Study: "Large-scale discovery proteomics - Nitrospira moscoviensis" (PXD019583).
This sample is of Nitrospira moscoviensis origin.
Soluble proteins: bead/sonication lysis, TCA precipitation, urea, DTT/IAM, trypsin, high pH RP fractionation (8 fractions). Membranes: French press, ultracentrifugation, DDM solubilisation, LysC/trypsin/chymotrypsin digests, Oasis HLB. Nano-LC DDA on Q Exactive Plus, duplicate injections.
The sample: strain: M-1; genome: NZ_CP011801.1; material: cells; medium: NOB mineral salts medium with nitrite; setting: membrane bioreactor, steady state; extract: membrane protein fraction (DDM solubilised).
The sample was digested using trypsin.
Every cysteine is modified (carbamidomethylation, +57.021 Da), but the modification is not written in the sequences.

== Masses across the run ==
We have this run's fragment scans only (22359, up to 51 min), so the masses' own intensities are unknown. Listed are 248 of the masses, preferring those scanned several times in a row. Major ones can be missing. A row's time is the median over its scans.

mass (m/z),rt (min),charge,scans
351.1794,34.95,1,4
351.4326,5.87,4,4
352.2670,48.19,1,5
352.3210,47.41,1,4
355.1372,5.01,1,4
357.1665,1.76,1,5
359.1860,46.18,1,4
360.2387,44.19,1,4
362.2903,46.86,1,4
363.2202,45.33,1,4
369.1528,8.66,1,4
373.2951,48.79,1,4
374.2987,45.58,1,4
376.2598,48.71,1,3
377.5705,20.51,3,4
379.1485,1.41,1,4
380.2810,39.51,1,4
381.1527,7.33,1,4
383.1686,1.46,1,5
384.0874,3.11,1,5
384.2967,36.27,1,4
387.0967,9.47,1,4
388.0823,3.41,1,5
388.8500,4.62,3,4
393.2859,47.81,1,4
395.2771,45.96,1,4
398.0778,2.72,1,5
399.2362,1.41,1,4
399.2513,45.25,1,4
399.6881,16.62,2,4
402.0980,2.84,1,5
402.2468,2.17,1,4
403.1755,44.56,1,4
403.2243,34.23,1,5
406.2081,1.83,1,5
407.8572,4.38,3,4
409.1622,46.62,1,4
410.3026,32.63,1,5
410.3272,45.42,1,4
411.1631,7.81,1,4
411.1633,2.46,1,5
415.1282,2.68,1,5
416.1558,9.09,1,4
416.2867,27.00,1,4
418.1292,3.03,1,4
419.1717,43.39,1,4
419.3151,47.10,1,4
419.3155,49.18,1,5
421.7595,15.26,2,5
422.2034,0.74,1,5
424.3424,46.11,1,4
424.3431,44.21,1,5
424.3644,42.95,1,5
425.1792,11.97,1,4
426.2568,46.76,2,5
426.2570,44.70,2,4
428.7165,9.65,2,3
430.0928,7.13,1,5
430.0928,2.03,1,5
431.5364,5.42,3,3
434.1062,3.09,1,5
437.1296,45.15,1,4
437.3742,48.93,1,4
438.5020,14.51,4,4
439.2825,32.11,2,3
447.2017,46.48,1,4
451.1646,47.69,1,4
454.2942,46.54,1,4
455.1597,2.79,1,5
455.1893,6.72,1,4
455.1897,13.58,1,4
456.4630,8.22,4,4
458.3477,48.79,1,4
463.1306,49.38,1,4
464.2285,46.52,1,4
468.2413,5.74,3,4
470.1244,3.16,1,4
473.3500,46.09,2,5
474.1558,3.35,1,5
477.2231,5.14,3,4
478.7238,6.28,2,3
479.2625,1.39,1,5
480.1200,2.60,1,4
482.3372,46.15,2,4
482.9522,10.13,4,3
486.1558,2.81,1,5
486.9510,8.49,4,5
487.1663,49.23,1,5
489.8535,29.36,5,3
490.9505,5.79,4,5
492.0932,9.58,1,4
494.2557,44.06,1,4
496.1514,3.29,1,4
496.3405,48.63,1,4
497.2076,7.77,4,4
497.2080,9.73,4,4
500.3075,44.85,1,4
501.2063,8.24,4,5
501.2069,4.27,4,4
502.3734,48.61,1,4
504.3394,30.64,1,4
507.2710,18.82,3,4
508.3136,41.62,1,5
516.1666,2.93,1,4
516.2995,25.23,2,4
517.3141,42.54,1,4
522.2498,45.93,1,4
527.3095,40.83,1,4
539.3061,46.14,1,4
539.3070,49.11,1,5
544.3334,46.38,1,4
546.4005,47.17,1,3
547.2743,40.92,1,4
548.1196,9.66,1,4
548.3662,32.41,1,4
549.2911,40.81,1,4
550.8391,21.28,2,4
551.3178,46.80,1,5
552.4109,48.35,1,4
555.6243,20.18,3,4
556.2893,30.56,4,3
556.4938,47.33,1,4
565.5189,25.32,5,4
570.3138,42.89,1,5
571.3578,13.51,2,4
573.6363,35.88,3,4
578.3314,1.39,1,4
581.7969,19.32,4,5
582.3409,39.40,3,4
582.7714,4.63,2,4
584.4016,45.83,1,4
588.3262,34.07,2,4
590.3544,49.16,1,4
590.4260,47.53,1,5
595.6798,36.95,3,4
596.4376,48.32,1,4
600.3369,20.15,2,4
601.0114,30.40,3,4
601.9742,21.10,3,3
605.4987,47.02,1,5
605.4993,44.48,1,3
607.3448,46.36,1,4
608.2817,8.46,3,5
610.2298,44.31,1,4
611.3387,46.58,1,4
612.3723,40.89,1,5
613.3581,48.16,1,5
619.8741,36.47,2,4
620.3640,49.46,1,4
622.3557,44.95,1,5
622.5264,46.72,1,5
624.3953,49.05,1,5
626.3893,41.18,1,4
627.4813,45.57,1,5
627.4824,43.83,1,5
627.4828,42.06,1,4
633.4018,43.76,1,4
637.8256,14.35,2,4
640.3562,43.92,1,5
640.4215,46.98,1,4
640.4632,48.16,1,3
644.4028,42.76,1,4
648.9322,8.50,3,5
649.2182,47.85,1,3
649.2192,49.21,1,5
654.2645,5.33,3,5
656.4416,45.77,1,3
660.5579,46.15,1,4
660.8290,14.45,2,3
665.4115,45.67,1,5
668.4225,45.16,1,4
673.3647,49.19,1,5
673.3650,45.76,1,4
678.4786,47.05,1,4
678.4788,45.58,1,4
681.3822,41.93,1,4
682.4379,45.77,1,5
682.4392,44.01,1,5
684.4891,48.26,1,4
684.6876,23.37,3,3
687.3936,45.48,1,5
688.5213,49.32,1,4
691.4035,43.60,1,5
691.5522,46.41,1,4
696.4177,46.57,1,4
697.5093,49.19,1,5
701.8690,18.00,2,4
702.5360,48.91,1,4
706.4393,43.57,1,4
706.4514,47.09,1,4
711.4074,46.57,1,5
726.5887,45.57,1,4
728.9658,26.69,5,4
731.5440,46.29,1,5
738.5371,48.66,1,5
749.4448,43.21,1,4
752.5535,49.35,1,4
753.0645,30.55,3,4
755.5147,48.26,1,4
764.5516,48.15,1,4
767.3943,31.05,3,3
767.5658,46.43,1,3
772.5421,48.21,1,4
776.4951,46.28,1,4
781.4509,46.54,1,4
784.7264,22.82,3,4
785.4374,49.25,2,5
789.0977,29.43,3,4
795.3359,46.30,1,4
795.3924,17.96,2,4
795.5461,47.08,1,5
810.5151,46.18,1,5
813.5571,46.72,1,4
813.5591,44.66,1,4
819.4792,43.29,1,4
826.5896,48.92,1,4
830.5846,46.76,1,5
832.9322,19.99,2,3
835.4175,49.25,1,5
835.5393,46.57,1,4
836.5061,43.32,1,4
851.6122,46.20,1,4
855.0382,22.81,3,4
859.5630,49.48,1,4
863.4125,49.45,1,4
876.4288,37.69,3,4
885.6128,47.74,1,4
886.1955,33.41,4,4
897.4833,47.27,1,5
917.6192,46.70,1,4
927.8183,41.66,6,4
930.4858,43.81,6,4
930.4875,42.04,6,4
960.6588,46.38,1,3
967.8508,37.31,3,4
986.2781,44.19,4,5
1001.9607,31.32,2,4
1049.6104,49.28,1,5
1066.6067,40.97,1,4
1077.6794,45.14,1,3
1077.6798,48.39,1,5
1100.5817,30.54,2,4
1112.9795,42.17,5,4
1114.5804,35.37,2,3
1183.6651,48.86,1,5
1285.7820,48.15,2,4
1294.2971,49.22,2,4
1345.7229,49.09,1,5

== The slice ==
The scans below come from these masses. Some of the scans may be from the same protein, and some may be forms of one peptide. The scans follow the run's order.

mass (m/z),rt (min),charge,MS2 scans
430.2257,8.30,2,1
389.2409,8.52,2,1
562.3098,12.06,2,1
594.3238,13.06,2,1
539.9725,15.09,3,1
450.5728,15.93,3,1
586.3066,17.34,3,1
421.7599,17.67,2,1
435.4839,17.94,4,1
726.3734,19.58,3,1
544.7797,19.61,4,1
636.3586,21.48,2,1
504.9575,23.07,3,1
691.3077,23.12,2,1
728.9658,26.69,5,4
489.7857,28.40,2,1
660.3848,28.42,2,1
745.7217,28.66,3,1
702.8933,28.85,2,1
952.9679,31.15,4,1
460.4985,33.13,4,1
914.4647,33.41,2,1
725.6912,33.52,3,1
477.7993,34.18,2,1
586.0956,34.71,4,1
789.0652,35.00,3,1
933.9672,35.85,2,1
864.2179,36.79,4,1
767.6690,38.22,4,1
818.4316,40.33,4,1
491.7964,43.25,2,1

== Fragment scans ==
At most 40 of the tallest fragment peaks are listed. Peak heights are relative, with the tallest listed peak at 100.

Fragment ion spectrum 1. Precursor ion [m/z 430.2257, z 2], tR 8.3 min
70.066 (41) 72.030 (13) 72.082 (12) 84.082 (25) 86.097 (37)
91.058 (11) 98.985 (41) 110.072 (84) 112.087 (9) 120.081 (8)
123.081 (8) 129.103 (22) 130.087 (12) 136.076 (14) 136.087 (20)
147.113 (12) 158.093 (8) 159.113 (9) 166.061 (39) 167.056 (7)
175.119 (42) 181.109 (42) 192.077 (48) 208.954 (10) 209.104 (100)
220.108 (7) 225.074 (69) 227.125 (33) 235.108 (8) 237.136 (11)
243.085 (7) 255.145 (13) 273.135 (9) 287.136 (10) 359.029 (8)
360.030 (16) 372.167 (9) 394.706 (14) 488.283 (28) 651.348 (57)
Explained peaks:
175.119 y1
488.283 y4
651.348 y5
394.706 y6++
209.104 b2
372.167 b3
158.093 y1-NH3
287.136 y2-NH3
181.109 a2
235.108 int(YA)
86.097 immonium L/I
110.072 immonium H
112.087 immonium R-NH3
136.076 immonium Y
Best hit: AHYALER
P(correct): 95%
Alternative assignments: none
Source protein: Ribosomal silencing factor RsfS (rsfS, A0A0K2G977)

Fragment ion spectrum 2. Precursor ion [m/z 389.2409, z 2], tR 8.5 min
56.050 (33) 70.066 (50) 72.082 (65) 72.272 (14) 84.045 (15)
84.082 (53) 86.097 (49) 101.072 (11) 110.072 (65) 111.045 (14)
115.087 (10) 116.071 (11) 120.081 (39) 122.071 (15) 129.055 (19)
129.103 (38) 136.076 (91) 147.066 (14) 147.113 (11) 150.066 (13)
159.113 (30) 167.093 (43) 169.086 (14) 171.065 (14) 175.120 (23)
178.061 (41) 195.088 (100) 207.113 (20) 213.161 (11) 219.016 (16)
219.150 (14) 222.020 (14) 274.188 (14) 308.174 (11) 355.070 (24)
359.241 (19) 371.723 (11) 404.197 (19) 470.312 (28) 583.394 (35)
Explained peaks:
116.071 y1
470.312 y4
583.394 y5
195.088 b2
308.174 b3
167.093 a2
213.161 int(LV)
70.066 immonium P
72.082 immonium V
86.097 immonium L/I
110.072 immonium H
Best hit: GHLVVRP
P(correct): 80%
Alternative assignments: another sequence or form, probability 20%
Source protein: Peptidoglycan-associated lipoprotein (pal, A0A0K2GBE8), if the peptide is right

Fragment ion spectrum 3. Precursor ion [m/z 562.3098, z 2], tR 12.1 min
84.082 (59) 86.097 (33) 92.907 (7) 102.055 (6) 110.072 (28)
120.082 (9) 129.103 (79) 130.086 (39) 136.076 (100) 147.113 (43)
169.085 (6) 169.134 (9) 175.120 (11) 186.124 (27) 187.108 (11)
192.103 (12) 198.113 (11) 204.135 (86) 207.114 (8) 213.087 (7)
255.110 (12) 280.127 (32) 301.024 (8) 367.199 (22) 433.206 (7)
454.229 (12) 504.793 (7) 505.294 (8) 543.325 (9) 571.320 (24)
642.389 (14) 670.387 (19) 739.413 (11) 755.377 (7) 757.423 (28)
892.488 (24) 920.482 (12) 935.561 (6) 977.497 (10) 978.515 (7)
Explained peaks:
147.113 y1
204.135 y2
367.199 y3
454.229 y4
504.793 y9++
571.320 b5
670.387 b6
757.423 b7
920.482 b8
977.497 b9
129.103 y1-H2O
130.086 y1-NH3
186.124 y2-H2O
187.108 y2-NH3
255.110 b2-NH3
739.413 b7-H2O
543.325 a5
642.389 a6
892.488 a8
84.082 immonium K-NH3
136.076 immonium Y
505.294 y9++ iso1
Best hit: DRVTVVSYGK
P(correct): 99%
Alternative assignments: none
Source protein: Peptidoglycan-associated lipoprotein (pal, A0A0K2GBE8)

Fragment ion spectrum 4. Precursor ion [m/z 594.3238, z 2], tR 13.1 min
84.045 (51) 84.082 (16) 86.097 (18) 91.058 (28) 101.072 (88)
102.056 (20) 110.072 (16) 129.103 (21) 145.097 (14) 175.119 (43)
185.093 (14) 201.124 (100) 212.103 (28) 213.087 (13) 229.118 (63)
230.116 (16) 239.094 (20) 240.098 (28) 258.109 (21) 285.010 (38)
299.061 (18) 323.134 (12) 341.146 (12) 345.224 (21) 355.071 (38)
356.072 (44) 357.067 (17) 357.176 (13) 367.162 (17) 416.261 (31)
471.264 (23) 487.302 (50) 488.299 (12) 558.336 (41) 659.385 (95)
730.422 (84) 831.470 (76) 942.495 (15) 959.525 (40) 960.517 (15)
Explained peaks:
175.119 y1
345.224 y3
416.261 y4
487.302 y5
558.336 y6
659.385 y7
730.422 y8
831.470 y9
959.525 y10
229.118 b2
357.176 b3
942.495 y10-NH3
471.264 y10-H2O++
201.124 a2
212.103 int(QT-H2O)
230.116 int(QT)
240.098 int(EQ-H2O)
258.109 int(EQ)
84.045 immonium E-H2O
86.097 immonium L/I
101.072 immonium Q
102.056 immonium E
Best hit: VEQTATAAAGLR
P(correct): 99%
Alternative assignments: none
Source protein: Peptidoglycan-associated lipoprotein (pal, A0A0K2GBE8)

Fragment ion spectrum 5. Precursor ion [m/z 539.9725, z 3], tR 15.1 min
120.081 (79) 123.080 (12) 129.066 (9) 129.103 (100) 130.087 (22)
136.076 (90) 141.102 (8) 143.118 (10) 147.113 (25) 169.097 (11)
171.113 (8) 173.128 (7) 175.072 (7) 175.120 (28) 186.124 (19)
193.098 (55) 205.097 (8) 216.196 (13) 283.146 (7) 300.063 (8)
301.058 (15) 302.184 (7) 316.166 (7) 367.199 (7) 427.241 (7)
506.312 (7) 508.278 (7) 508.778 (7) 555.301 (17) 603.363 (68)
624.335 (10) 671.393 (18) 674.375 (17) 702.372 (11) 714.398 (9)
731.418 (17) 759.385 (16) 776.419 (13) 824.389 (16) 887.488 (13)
Explained peaks:
175.120 y1
506.312 y4
603.363 y5
302.184 y5++
731.418 y6
427.241 b4
555.301 b6
702.372 b7
759.385 b8
887.488 b9
508.278 b10++
714.398 y6-NH3
674.375 a7
316.166 int(PAF)
120.081 immonium F
508.778 b10++ iso1
Best hit: RAAQAGFGKQPAFIR
P(correct): 99%
Alternative assignments: none
Source protein: Putative Peptidase M20 (NITMOv2_4593, A0A0K2GJ51)

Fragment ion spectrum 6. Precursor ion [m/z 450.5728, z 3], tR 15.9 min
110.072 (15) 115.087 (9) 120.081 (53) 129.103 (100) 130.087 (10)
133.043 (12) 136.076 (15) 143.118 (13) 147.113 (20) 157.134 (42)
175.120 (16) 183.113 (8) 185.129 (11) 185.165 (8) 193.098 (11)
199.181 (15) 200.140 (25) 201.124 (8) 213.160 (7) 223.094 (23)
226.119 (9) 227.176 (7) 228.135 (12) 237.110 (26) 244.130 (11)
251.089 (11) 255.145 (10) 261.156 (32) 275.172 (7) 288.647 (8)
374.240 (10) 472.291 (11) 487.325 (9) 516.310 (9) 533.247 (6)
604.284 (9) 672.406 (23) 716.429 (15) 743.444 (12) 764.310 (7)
Explained peaks:
147.113 y1
261.156 y2
374.240 y3
487.325 y4
533.247 b4
604.284 b5
764.310 b6
129.103 y1-H2O
130.087 y1-NH3
244.130 y2-NH3
120.081 immonium F
133.043 immonium C(cam)
Best hit: FDRNACVLINK
P(correct): 99%
Alternative assignments: none
Source protein: Large ribosomal subunit protein uL14 (rplN, A0A0K2G9V3)

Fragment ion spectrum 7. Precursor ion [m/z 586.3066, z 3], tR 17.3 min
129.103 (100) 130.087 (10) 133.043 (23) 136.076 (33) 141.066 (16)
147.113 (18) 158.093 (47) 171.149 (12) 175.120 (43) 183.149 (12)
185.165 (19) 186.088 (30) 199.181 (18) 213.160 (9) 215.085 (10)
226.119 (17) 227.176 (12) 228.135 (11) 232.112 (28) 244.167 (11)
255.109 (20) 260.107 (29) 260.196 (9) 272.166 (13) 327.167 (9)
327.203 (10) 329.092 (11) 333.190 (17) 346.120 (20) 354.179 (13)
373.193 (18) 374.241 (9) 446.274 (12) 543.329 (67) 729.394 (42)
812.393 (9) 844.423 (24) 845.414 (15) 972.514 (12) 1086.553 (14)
Explained peaks:
175.120 y1
333.190 y3
446.274 y4
543.329 y5
272.166 y5++
729.394 y7
844.423 y8
972.514 y9
1086.553 y10
186.088 b2
346.120 b3
329.092 b3-NH3
158.093 a2
185.165 int(VL-CO)
199.181 int(LI-CO)
213.160 int(VL)
227.176 int(LI)
228.135 int(IN)
232.112 int(CV-CO)
260.107 int(CV)
373.193 int(CVL)
133.043 immonium C(cam)
Best hit: NACVLINKDGEPIGTR
P(correct): 99%
Alternative assignments: none
Source protein: Large ribosomal subunit protein uL14 (rplN, A0A0K2G9V3)

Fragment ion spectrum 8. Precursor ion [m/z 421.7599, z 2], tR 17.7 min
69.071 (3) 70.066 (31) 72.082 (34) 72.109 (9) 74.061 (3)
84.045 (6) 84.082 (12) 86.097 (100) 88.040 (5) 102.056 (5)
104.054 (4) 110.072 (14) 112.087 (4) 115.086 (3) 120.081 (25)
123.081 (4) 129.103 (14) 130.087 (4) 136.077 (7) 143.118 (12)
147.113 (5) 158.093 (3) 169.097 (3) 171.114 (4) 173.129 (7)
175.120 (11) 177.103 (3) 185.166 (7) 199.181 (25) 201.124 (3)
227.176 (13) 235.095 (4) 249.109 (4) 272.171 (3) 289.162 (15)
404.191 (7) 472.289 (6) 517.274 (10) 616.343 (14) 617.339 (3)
Explained peaks:
175.120 y1
289.162 y3
404.191 y4
517.274 y5
616.343 y6
227.176 b2
158.093 y1-NH3
199.181 a2
72.082 immonium V
86.097 immonium L/I
88.040 immonium D
112.087 immonium R-NH3
Best hit: ILVLDGGR
P(correct): 99%
Alternative assignments: none
Source protein: Multidrug resistance ABC transporter ATP-binding and permease (NITMOv2_2407, A0A0K2GDZ0)

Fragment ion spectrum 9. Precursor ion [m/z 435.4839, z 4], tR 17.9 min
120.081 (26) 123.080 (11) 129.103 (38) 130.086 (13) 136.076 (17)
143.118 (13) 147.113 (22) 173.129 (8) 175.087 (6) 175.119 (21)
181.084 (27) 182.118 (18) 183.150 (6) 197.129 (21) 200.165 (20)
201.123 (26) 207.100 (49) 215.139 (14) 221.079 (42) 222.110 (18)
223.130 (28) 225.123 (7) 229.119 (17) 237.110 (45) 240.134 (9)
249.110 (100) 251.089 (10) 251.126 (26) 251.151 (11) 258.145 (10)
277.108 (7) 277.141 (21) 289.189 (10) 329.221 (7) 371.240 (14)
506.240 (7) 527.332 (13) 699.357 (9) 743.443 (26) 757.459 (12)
Explained peaks:
147.113 y1
699.357 y12++
229.119 b2
129.103 y1-H2O
130.086 y1-NH3
258.145 y2-NH3
201.123 a2
Best hit: VELGDTQRDLSHLQK
P(correct): 60%
Alternative assignments: another sequence or form, probability 40%
Source protein: Putative Cell division protein DivIVA (NITMOv2_0633, A0A0K2G888), if the peptide is right

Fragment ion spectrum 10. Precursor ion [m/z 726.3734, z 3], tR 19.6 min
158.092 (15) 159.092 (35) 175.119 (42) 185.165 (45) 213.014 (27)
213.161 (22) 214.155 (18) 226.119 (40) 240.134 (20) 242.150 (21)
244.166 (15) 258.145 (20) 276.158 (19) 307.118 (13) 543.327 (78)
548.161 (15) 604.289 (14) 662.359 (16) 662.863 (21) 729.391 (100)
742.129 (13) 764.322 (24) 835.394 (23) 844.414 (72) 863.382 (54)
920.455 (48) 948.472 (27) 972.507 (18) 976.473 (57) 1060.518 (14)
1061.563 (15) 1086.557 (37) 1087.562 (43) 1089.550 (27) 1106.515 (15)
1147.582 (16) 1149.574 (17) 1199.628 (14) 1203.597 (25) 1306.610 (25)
Explained peaks:
175.119 y1
543.327 y5
729.391 y7
844.414 y8
972.507 y9
1086.557 y10
1199.628 y11
604.289 b5
764.322 b6
863.382 b7
976.473 b8
1089.550 b9
1203.597 b10
158.092 y1-NH3
835.394 a7
948.472 a8
1061.563 a9
185.165 int(VL-CO)
213.161 int(VL)
1087.562 y10 iso1
Best hit: FDRNACVLINKDGEPIGTR isolated at M+2
P(correct): 99%
Alternative assignments: none
Source protein: Large ribosomal subunit protein uL14 (rplN, A0A0K2G9V3)

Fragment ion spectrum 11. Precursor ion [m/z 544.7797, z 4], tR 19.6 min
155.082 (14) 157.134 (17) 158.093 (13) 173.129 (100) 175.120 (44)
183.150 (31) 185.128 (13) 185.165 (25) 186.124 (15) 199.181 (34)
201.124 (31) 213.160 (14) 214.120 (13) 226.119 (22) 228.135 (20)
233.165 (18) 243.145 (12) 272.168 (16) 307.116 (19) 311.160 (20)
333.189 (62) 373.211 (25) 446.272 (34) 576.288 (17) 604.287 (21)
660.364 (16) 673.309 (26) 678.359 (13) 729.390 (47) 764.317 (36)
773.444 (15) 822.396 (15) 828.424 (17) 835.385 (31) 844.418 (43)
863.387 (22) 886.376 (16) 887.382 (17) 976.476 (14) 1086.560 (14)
Explained peaks:
175.120 y1
333.189 y3
446.272 y4
272.168 y5++
729.390 y7
844.418 y8
1086.560 y10
604.287 b5
764.317 b6
863.387 b7
976.476 b8
158.093 y1-NH3
576.288 a5
Best hit: FDRNACVLINKDGEPIGTR isolated at M+1
P(correct): 90%
Alternative assignments: FDRNACVLIN(+0.98)KDGEPIGTR, probability 5%
Either deamidation, or the instrument picked a heavier isotope.
Source protein: Large ribosomal subunit protein uL14 (rplN, A0A0K2G9V3)

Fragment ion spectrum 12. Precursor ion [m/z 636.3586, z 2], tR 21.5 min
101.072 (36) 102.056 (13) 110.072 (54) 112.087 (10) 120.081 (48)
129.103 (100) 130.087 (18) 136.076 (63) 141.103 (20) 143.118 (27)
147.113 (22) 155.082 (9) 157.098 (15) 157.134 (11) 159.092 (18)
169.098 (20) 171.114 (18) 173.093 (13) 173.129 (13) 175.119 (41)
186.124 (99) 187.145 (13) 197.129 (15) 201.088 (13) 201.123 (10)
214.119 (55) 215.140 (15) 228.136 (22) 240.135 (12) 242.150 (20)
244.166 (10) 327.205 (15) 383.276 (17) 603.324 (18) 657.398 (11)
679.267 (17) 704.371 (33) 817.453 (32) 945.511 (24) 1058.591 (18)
Explained peaks:
175.119 y1
603.324 y6
704.371 y7
817.453 y8
945.511 y9
1058.591 y10
214.119 b2
327.205 b3
186.124 a2
101.072 immonium Q
112.087 immonium R-NH3
Best hit: NVLQLTGGNISR
P(correct): 99%
Alternative assignments: none
Source protein: Putative DNA-binding response regulator in two-component system (yfhA, A0A0K2GCF9)

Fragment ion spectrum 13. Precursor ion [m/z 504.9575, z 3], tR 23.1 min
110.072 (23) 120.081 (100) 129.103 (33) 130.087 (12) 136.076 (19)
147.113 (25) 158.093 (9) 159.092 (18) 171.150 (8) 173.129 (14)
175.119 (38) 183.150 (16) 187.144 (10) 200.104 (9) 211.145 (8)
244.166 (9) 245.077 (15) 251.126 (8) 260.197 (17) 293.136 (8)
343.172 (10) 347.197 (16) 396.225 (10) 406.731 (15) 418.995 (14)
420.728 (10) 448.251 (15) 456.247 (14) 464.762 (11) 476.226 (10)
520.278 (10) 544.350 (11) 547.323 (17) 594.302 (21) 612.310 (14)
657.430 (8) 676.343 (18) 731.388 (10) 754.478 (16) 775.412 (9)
Explained peaks:
147.113 y1
260.197 y2
244.166 y4++
544.350 y5
657.430 y6
754.478 y7
343.172 b3
612.310 b6
129.103 y1-H2O
130.087 y1-NH3
594.302 b6-H2O
396.225 int(PLGQ)
120.081 immonium F
Best hit: RGEPATFPLGQVIK
P(correct): 99%
Alternative assignments: none
Source protein: Peptidyl-prolyl cis-trans isomerase (fkpA, A0A0K2GB55)

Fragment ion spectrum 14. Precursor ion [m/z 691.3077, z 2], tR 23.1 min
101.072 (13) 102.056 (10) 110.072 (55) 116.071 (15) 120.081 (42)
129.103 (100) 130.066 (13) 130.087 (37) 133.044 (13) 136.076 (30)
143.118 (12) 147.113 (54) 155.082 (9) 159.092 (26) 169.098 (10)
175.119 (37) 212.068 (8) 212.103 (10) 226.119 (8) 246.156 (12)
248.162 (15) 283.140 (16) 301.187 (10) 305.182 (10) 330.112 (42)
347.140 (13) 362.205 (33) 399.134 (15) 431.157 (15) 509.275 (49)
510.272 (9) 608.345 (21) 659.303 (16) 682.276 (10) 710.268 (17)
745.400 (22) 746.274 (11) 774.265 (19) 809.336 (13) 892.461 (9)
Explained peaks:
147.113 y1
248.162 y2
305.182 y3
362.205 y4
509.275 y5
608.345 y6
745.400 y7
892.461 y8
330.112 b3
774.265 b6
129.103 y1-H2O
130.087 y1-NH3
710.268 b6-CH4SO
809.336 b7-CH4SO
155.082 a2
746.274 a6
659.303 precursor-CH4SO++
101.072 immonium Q
110.072 immonium H
120.081 immonium F
133.044 immonium C(cam)
Best hit: (-17.03)-QAM(+15.99)CFHVFGGTK
P(correct): 99%
Alternative assignments: none
Source protein: Large ribosomal subunit protein uL14 (rplN, A0A0K2G9V3)

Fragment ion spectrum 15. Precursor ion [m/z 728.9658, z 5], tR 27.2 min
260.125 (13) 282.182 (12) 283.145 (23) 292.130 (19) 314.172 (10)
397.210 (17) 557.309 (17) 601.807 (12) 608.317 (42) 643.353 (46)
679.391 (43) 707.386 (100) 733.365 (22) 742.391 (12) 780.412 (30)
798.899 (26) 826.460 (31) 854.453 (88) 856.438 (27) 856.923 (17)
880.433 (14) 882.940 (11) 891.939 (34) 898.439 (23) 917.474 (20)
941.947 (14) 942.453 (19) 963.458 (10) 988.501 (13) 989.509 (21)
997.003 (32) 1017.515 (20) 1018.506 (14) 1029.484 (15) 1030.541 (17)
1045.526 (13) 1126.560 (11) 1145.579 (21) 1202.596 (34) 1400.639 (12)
Explained peaks: none made
Best hit: no confident match

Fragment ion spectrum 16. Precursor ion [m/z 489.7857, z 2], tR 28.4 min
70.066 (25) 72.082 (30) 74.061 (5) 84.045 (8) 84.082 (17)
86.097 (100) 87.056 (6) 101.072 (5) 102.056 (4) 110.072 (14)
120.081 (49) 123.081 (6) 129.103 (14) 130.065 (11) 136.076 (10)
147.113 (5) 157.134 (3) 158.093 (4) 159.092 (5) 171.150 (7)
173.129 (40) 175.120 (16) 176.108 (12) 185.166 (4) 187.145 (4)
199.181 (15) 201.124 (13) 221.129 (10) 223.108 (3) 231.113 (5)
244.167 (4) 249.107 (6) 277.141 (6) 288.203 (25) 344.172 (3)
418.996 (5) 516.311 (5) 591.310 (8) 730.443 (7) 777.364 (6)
Explained peaks:
175.120 y1
288.203 y2
516.311 y4
730.443 y6
158.093 y1-NH3
231.113 b2-H2O
221.129 a2
74.061 immonium T
86.097 immonium L/I
120.081 immonium F
Best hit: FTTLLDLR
P(correct): 98%
Alternative assignments: none
Source protein: GTPase Obg (obg, A0A0K2GA07)

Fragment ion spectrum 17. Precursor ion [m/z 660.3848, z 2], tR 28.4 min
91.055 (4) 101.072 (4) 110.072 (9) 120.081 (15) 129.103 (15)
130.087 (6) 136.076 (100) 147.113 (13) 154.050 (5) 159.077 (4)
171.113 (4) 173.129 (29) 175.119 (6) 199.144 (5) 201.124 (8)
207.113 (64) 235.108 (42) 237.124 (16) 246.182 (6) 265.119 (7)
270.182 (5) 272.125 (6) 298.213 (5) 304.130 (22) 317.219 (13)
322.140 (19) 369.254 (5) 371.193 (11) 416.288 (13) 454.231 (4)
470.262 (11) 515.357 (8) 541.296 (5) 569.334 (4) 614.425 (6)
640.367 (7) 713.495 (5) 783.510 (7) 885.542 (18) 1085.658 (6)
Explained peaks:
147.113 y1
246.182 y2
317.219 y3
416.288 y4
515.357 y5
614.425 y6
713.495 y7
885.542 y9
1085.658 y11
235.108 b2
322.140 b3
129.103 y1-H2O
130.087 y1-NH3
304.130 b3-H2O
207.113 a2
159.077 int(AS)
171.113 int(LG)
173.129 int(SL-CO)
199.144 int(VV)
201.124 int(SL)
270.182 int(VVA)
272.125 int(GDV)
298.213 int(VVV)
371.193 int(GDVV)
136.076 immonium Y
Best hit: YASLGDVVVVAVK
P(correct): 99%
Alternative assignments: none
Source protein: Large ribosomal subunit protein uL14 (rplN, A0A0K2G9V3)

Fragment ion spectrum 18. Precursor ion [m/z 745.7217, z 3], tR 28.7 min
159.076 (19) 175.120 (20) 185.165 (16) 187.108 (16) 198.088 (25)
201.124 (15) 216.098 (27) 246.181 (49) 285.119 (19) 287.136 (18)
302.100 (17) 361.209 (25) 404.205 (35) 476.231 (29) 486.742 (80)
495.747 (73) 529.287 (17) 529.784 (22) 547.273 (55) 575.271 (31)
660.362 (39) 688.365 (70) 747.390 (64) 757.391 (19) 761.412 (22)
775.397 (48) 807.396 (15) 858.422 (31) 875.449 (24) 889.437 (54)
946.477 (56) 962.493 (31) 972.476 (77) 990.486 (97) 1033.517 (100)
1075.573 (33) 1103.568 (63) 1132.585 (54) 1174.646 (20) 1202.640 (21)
Explained peaks:
246.181 y2
361.209 y3
476.231 y4
547.273 y5
660.362 y6
747.390 y7
875.449 y8
946.477 y9
1033.517 y10
1132.585 y11
688.365 b6
775.397 b7
889.437 b8
990.486 b9
495.747 b9++
1103.568 b10
1202.640 b11
858.422 y8-NH3
757.391 b7-H2O
972.476 b9-H2O
486.742 b9-H2O++
962.493 a9
1075.573 a10
1174.646 a11
159.076 int(SA)
187.108 int(VS)
198.088 int(NT-H2O)
201.124 int(LS)
216.098 int(NT)
287.136 int(SAQ)
302.100 int(ADD)
Best hit: RTESTLSNTLVSAQSLADDVK
P(correct): 99%
Alternative assignments: none
Source protein: Putative Cell division protein DivIVA (NITMOv2_0633, A0A0K2G888)

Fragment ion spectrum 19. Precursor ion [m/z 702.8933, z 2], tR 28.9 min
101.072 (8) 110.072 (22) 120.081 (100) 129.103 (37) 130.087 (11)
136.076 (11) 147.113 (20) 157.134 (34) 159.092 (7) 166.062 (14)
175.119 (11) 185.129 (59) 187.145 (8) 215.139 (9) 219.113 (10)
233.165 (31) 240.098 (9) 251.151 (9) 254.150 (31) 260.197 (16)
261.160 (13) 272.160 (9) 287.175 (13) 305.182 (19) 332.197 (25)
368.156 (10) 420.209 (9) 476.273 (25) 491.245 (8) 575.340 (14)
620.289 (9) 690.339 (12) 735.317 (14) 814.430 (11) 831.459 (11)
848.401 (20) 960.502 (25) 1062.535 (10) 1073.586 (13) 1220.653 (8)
Explained peaks:
147.113 y1
260.197 y2
476.273 y4
575.340 y5
831.459 y7
960.502 y8
1073.586 y9
1220.653 y10
185.129 b2
332.197 b3
129.103 y1-H2O
130.087 y1-NH3
814.430 y7-NH3
157.134 a2
219.113 int(AF)
233.165 int(FL-CO)
261.160 int(FL)
101.072 immonium Q
120.081 immonium F
Best hit: IAFLEQQVSELK
P(correct): 99%
Alternative assignments: none
Source protein: Putative Cell division protein DivIVA (NITMOv2_0633, A0A0K2G888)

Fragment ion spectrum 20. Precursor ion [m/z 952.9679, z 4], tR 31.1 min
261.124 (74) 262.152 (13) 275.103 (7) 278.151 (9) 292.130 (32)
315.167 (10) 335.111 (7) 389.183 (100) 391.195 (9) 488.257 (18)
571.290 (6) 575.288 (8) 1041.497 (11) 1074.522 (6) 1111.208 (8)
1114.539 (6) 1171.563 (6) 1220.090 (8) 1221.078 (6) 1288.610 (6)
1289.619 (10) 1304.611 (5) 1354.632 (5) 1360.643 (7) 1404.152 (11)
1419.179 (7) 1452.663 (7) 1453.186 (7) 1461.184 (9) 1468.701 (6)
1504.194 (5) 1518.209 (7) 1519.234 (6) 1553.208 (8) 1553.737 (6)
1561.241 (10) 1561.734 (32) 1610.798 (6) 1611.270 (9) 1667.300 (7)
Explained peaks: none made
Best hit: none found

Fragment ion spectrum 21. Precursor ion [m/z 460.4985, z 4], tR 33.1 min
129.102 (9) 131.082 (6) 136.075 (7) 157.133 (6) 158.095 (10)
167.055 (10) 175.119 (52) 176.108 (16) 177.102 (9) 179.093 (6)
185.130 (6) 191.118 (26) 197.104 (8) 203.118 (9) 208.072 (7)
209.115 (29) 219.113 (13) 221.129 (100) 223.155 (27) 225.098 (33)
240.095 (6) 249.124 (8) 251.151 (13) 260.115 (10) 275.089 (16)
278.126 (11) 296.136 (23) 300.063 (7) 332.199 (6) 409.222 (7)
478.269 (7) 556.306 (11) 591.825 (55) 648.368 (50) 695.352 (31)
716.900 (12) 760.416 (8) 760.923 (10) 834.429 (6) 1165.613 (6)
Explained peaks:
175.119 y1
695.352 y5
556.306 y8++
591.825 y9++
648.368 y10++
716.900 y11++
478.269 y11+++
760.416 y12++
249.124 b2
158.095 y1-NH3
834.429 y6-NH3
1165.613 y9-NH3
221.129 a2
157.133 int(IA-CO)
185.130 int(IA)
191.118 int(FA-CO)
197.104 int(SH-CO)
219.113 int(FA)
223.155 int(HI-CO)
225.098 int(SH)
251.151 int(HI)
278.126 int(ASH-H2O)
296.136 int(ASH)
332.199 int(IAF)
409.222 int(ASHI)
760.923 y12++ iso1
Best hit: TFASHIAFLRPFFER
P(correct): 99%
Alternative assignments: none
Source protein: Transcriptional regulator, MarR family (NITMOv2_0471, A0A0K2G8K2)

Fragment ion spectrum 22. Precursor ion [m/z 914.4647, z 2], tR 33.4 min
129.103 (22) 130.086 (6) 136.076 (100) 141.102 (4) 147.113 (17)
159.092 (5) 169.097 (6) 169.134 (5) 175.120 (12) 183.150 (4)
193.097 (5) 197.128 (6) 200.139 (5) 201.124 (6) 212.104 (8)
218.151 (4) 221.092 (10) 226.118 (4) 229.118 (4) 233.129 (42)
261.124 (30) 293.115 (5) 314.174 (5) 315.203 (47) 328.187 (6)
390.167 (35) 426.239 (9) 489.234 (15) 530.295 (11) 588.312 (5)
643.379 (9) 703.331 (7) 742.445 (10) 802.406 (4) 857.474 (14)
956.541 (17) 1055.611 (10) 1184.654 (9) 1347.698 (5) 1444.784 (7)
Explained peaks:
147.113 y1
218.151 y2
315.203 y3
530.295 y5
643.379 y6
742.445 y7
857.474 y8
956.541 y9
1055.611 y10
1184.654 y11
221.092 b2
129.103 y1-H2O
130.086 y1-NH3
200.139 y2-H2O
201.124 y2-NH3
426.239 y4-NH3
193.097 a2
141.102 int(PA-CO)
169.097 int(PA)
226.118 int(QP)
229.118 int(EV)
233.129 int(YP-CO)
261.124 int(YP)
293.115 int(YE)
314.174 int(VVD)
328.187 int(EVV)
390.167 int(PYE)
489.234 int(PYEV)
703.331 int(PYEVVD)
136.076 immonium Y
Best hit: YGYPYEVVDVLSQPAK
P(correct): 99%
Alternative assignments: none
Source protein: Glutaredoxin (grxD, A0A0K2GHQ0)

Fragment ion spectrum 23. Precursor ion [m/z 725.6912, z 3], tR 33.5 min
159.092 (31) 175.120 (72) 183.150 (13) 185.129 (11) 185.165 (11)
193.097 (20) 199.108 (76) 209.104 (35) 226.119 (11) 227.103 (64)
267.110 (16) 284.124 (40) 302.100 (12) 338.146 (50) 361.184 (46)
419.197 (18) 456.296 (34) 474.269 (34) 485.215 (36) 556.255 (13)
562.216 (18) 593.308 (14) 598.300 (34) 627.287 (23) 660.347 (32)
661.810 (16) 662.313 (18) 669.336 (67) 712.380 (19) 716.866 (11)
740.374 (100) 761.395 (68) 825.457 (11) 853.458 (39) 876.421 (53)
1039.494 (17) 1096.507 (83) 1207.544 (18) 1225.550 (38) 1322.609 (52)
Explained peaks:
175.120 y1
361.184 y3
474.269 y4
660.347 y5
761.395 y6
876.421 y7
1039.494 y8
1096.507 y9
1225.550 y10
1322.609 y11
661.810 y11++
209.104 b2
338.146 b3
485.215 b4
598.300 b5
669.336 b6
740.374 b7
853.458 b8
1207.544 y10-H2O
712.380 a7
185.129 int(IA)
199.108 int(PE-CO)
227.103 int(PE)
267.110 int(HE)
284.124 int(PEG)
562.216 int(PEGYD)
159.092 immonium W
662.313 y11++ iso1
Best hit: AHEFIAALPEGYDTWIGER
P(correct): 99%
Alternative assignments: none
Source protein: Multidrug resistance ABC transporter ATP-binding and permease (NITMOv2_2407, A0A0K2GDZ0)

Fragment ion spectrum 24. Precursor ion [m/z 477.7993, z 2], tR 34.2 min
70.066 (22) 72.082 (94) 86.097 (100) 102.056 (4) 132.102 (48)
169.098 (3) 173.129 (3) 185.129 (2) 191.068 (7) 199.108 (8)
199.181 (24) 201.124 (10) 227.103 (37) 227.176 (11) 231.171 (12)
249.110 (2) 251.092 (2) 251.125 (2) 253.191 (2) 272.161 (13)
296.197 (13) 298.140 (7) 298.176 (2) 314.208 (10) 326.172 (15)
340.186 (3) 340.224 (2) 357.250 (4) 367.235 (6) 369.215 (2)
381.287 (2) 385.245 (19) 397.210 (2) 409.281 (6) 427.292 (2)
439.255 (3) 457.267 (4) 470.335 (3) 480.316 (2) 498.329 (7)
Explained peaks:
132.102 y1
231.171 y2
457.267 y4
227.176 b2
314.208 b3
427.292 b4
498.329 b5
439.255 y4-H2O
296.197 b3-H2O
409.281 b4-H2O
480.316 b5-H2O
199.181 a2
470.335 a5
169.098 int(AP)
173.129 int(IS-CO)
185.129 int(LA)
199.108 int(PE-CO)
201.124 int(IS)
227.103 int(PE)
272.161 int(SLA)
298.140 int(APE)
326.172 int(PEV)
369.215 int(SLAP)
385.245 int(ISLA)
397.210 int(APEV)
70.066 immonium P
72.082 immonium V
86.097 immonium L/I
102.056 immonium E
Best hit: IISLAPEVL
P(correct): 99%
Alternative assignments: none
Source protein: Large ribosomal subunit protein uL14 (rplN, A0A0K2G9V3)

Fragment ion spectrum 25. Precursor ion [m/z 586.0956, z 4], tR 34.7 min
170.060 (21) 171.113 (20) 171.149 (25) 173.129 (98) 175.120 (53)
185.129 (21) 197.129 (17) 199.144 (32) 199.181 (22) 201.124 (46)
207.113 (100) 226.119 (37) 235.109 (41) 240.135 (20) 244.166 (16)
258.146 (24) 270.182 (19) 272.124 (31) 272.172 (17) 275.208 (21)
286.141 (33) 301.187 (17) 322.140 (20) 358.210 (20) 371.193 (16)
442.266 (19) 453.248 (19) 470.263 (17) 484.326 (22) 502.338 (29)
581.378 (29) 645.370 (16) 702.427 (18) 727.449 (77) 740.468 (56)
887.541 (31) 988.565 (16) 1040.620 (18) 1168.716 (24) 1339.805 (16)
Compared with scan 17, this peptide measures about 1021.60 Da heavier. Shared peaks include that scan's b2 and b3. Shifted by that mass: scan 17's y1 to 1168.716 (y11 here).
Explained peaks:
275.208 y2
502.338 y5
727.449 y7
1040.620 y10
1168.716 y11
235.109 b2
322.140 b3
207.113 a2
240.135 int(SLG-H2O)
258.146 int(SLG)
270.182 int(VVA)
272.124 int(GDV)
286.141 int(LGD)
371.193 int(GDVV)
442.266 int(KEAI)
453.248 int(PQAGV)
Best hit: YASLGDVVVVAVKEAIPQAGVKK
P(correct): 90%
Alternative assignments: none
Source protein: Large ribosomal subunit protein uL14 (rplN, A0A0K2G9V3)

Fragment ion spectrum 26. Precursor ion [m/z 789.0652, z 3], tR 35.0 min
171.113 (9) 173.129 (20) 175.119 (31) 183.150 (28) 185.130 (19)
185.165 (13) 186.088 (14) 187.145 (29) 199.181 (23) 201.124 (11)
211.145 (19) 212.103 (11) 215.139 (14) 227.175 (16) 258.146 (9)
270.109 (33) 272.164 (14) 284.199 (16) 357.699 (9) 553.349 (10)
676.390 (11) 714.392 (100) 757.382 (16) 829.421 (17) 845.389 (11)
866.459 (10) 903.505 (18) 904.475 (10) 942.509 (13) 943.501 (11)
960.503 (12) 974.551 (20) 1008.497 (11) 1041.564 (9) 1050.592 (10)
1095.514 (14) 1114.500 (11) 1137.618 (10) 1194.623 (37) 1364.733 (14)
Explained peaks: none made
Best hit: unknown

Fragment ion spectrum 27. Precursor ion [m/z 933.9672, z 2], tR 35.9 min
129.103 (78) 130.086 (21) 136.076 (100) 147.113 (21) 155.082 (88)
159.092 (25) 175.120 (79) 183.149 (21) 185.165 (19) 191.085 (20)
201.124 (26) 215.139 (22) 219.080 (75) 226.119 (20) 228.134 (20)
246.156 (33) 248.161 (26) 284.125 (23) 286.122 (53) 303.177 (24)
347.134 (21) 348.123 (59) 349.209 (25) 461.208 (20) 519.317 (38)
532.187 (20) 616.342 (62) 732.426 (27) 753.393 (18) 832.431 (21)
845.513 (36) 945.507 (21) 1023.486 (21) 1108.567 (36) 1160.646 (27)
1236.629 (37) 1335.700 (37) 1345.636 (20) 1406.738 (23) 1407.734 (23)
Explained peaks:
175.120 y1
246.156 y2
616.342 y6
832.431 y8
945.507 y9
1108.567 y10
1236.629 y11
1335.700 y12
1406.738 y13
219.080 b2
348.123 b3
461.208 b4
155.082 b2-CH4SO
284.125 b3-CH4SO
191.085 a2
215.139 int(LT)
228.134 int(VQ)
136.076 immonium Y
1407.734 y13 iso1
Best hit: M(+15.99)AELAVQYLTDLGAEAR
P(correct): 99%
Alternative assignments: none
Source protein: Putative Peptidase M20 (NITMOv2_4593, A0A0K2GJ51)

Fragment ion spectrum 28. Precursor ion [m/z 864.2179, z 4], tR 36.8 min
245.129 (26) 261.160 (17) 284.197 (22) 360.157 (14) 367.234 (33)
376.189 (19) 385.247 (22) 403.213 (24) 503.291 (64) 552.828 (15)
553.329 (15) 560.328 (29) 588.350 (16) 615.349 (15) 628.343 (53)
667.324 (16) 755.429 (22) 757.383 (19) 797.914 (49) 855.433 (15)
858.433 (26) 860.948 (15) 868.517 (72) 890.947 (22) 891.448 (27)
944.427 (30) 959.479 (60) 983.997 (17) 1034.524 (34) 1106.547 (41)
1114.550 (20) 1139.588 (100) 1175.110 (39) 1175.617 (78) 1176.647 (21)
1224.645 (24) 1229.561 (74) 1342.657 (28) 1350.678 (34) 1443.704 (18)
Explained peaks:
560.328 y4
797.914 y14++
855.433 y15++
890.947 y16++
983.997 y18++
1034.524 y19++
1139.588 y21++
1175.110 y22++
1224.645 y23++
755.429 b7
868.517 b8
503.291 b9++
552.828 b10++
588.350 b11++
553.329 b10++ iso1
891.448 y16++ iso1
1175.617 y22++ iso1
Best hit: KALDVEVLHVAPLTSVADYLVLGSAESDRQTR isolated at M+1
P(correct): 90%
Alternative assignments: none
Source protein: Ribosomal silencing factor RsfS (rsfS, A0A0K2G977)

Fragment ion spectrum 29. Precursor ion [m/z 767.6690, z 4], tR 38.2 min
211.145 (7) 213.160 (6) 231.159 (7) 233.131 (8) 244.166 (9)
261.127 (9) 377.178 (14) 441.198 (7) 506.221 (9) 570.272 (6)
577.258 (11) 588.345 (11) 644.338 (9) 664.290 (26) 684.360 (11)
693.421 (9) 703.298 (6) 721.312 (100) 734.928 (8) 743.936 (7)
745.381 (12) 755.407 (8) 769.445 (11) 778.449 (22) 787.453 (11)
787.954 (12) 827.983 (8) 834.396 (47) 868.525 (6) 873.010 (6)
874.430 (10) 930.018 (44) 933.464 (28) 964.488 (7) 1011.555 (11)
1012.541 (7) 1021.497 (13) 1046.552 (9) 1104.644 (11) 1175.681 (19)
Explained peaks:
377.178 y3
506.221 y4
577.258 y5
664.290 y6
721.312 y7
834.396 y8
933.464 y9
1046.552 y10
1104.644 b10
1175.681 b11
588.345 b11++
743.936 b14++
787.453 b15++
930.018 b18++
1011.555 b19++
703.298 y7-H2O
734.928 b14-H2O++
778.449 b15-H2O++
827.983 b16-H2O++
211.145 int(PL)
213.160 int(VL)
787.954 b15++ iso1
Best hit: KALDVEVLHVAPLTSVADYLVLGSAESDR
P(correct): 99%
Alternative assignments: none
Source protein: Ribosomal silencing factor RsfS (rsfS, A0A0K2G977)

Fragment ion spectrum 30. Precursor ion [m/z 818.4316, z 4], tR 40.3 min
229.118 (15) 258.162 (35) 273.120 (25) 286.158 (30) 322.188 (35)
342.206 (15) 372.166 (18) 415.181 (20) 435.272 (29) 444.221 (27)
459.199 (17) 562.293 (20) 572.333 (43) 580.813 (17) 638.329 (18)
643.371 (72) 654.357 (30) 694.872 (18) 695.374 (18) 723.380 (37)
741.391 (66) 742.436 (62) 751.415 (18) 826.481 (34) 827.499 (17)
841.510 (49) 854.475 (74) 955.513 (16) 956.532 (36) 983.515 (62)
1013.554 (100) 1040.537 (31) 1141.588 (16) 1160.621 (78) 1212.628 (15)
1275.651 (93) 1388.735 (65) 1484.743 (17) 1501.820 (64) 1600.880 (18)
Explained peaks:
322.188 y2
435.272 y3
572.333 y4
643.371 y5
742.436 y6
841.510 y7
956.532 y8
1013.554 y9
1160.621 y10
580.813 y10++
1275.651 y11
638.329 y11++
1388.735 y12
694.872 y12++
1501.820 y13
751.415 y13++
1600.880 y14
444.221 b4
654.357 b6
741.391 b7
854.475 b8
983.515 b9
1040.537 b10
1141.588 b11
1212.628 b12
1484.743 b15
723.380 b7-H2O
562.293 b11-H2O++
826.481 a8
229.118 int(LD)
258.162 int(WV-CO)
273.120 int(SGQ)
286.158 int(WV)
342.206 int(LLD)
372.166 int(GQW)
459.199 int(SGQW)
695.374 y12++ iso1
Best hit: TGERPLSIEGTASGQWVLLDFGDVVAHIFR
P(correct): 99%
Alternative assignments: none
Source protein: Ribosomal silencing factor RsfS (rsfS, A0A0K2G977)

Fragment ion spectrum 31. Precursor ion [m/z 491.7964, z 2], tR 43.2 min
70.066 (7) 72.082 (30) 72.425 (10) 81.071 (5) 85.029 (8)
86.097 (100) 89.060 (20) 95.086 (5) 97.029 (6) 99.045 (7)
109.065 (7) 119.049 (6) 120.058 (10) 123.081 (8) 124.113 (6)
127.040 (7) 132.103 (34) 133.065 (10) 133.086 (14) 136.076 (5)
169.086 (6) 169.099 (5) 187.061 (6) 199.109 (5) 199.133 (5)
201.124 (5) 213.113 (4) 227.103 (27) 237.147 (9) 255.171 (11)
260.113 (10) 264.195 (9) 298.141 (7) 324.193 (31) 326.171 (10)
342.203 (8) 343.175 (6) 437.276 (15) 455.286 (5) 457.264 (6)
Compared with scan 24, the neutral mass is about 27.99 Da heavier. Shared peaks include that scan's y1 and y4. Moved by the same mass: scan 24's b2 to 255.171, b3 to 342.203, b4 to 455.286.
Explained peaks:
132.103 y1
457.264 y4
255.171 b2
342.203 b3
455.286 b4
324.193 b3-H2O
437.276 b4-H2O
169.099 int(AP)
199.109 int(PE-CO)
201.124 int(IS)
227.103 int(PE)
298.141 int(APE)
326.171 int(PEV)
70.066 immonium P
72.082 immonium V
86.097 immonium L/I
Best hit: (+27.99)-IISLAPEVL
P(correct): 90%
Alternative assignments: none
Source protein: Large ribosomal subunit protein uL14 (rplN, A0A0K2G9V3)

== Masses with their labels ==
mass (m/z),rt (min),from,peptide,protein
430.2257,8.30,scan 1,AHYALER,rsfS
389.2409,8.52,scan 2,GHLVVRP (uncertain),"pal, if the peptide is right"
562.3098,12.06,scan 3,DRVTVVSYGK,pal
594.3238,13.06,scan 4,VEQTATAAAGLR,pal
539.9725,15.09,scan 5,RAAQAGFGKQPAFIR,Putative Peptidase M20 (A0A0K2GJ51)
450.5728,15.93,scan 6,FDRNACVLINK,rplN
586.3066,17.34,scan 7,NACVLINKDGEPIGTR,rplN
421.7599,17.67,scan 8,ILVLDGGR,Multidrug resistance ABC transporter ATP-binding and permease (A0A0K2GDZ0)
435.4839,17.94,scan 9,VELGDTQRDLSHLQK (uncertain),"Putative Cell division protein DivIVA (A0A0K2G888), if the peptide is right"
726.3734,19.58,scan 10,FDRNACVLINKDGEPIGTR isolated at M+2,rplN
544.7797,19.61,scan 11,FDRNACVLINKDGEPIGTR isolated at M+1,rplN
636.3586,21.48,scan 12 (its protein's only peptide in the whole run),NVLQLTGGNISR,yfhA (rests on one peptide)
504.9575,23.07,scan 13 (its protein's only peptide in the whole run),RGEPATFPLGQVIK,fkpA (rests on one peptide)
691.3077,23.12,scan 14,(-17.03)-QAM(+15.99)CFHVFGGTK,rplN
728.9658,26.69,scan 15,unknown,-
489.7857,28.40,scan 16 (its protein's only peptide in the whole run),FTTLLDLR,obg (rests on one peptide)
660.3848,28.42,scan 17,YASLGDVVVVAVK,rplN
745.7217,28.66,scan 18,RTESTLSNTLVSAQSLADDVK,Putative Cell division protein DivIVA (A0A0K2G888)
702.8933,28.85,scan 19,IAFLEQQVSELK,Putative Cell division protein DivIVA (A0A0K2G888)
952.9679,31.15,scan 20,unknown,-
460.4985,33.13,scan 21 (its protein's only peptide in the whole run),TFASHIAFLRPFFER,"Transcriptional regulator, MarR family (A0A0K2G8K2) (rests on one peptide)"
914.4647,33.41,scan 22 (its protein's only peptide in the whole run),YGYPYEVVDVLSQPAK,grxD (rests on one peptide)
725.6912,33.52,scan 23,AHEFIAALPEGYDTWIGER,Multidrug resistance ABC transporter ATP-binding and permease (A0A0K2GDZ0)
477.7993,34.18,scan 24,IISLAPEVL,rplN
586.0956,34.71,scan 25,YASLGDVVVVAVKEAIPQAGVKK,rplN
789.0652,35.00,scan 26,unknown,-
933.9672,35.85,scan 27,M(+15.99)AELAVQYLTDLGAEAR,Putative Peptidase M20 (A0A0K2GJ51)
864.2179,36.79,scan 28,KALDVEVLHVAPLTSVADYLVLGSAESDRQTR isolated at M+1,rsfS
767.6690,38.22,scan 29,KALDVEVLHVAPLTSVADYLVLGSAESDR,rsfS
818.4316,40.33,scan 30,TGERPLSIEGTASGQWVLLDFGDVVAHIFR,rsfS
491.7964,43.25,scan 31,(+27.99)-IISLAPEVL,rplN

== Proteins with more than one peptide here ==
- Scans 1, 28, 29 and 30: 4 peptides of Ribosomal silencing factor RsfS (rsfS, A0A0K2G977). These scans cover residues 11-42, 55-84 and 89-95 of its 131 residues.
- Scans 3 and 4: 2 peptides of Peptidoglycan-associated lipoprotein (pal, A0A0K2GBE8). These scans cover residues 82-93 and 165-174 of its 199 residues. Scan 2 may belong here too.
- Scans 5 and 27: 2 peptides of Putative Peptidase M20 (NITMOv2_4593, A0A0K2GJ51). These scans cover residues 44-60 and 378-392 of its 455 residues.
- Scans 6, 7, 10, 11, 14, 17, 24, 25 and 31: 7 peptides of Large ribosomal subunit protein uL14 (rplN, A0A0K2G9V3). These scans cover residues 18-29, 32-54, 79-97 and 114-122 of its 122 residues.
- Scans 8 and 23: 2 peptides of Multidrug resistance ABC transporter ATP-binding and permease (NITMOv2_2407, A0A0K2GDZ0). These scans cover residues 451-469 and 540-547 of its 574 residues.
- Scans 18 and 19: 2 peptides of Putative Cell division protein DivIVA (NITMOv2_0633, A0A0K2G888). These scans cover residues 54-86 of its 174 residues. Scan 9 may belong here too.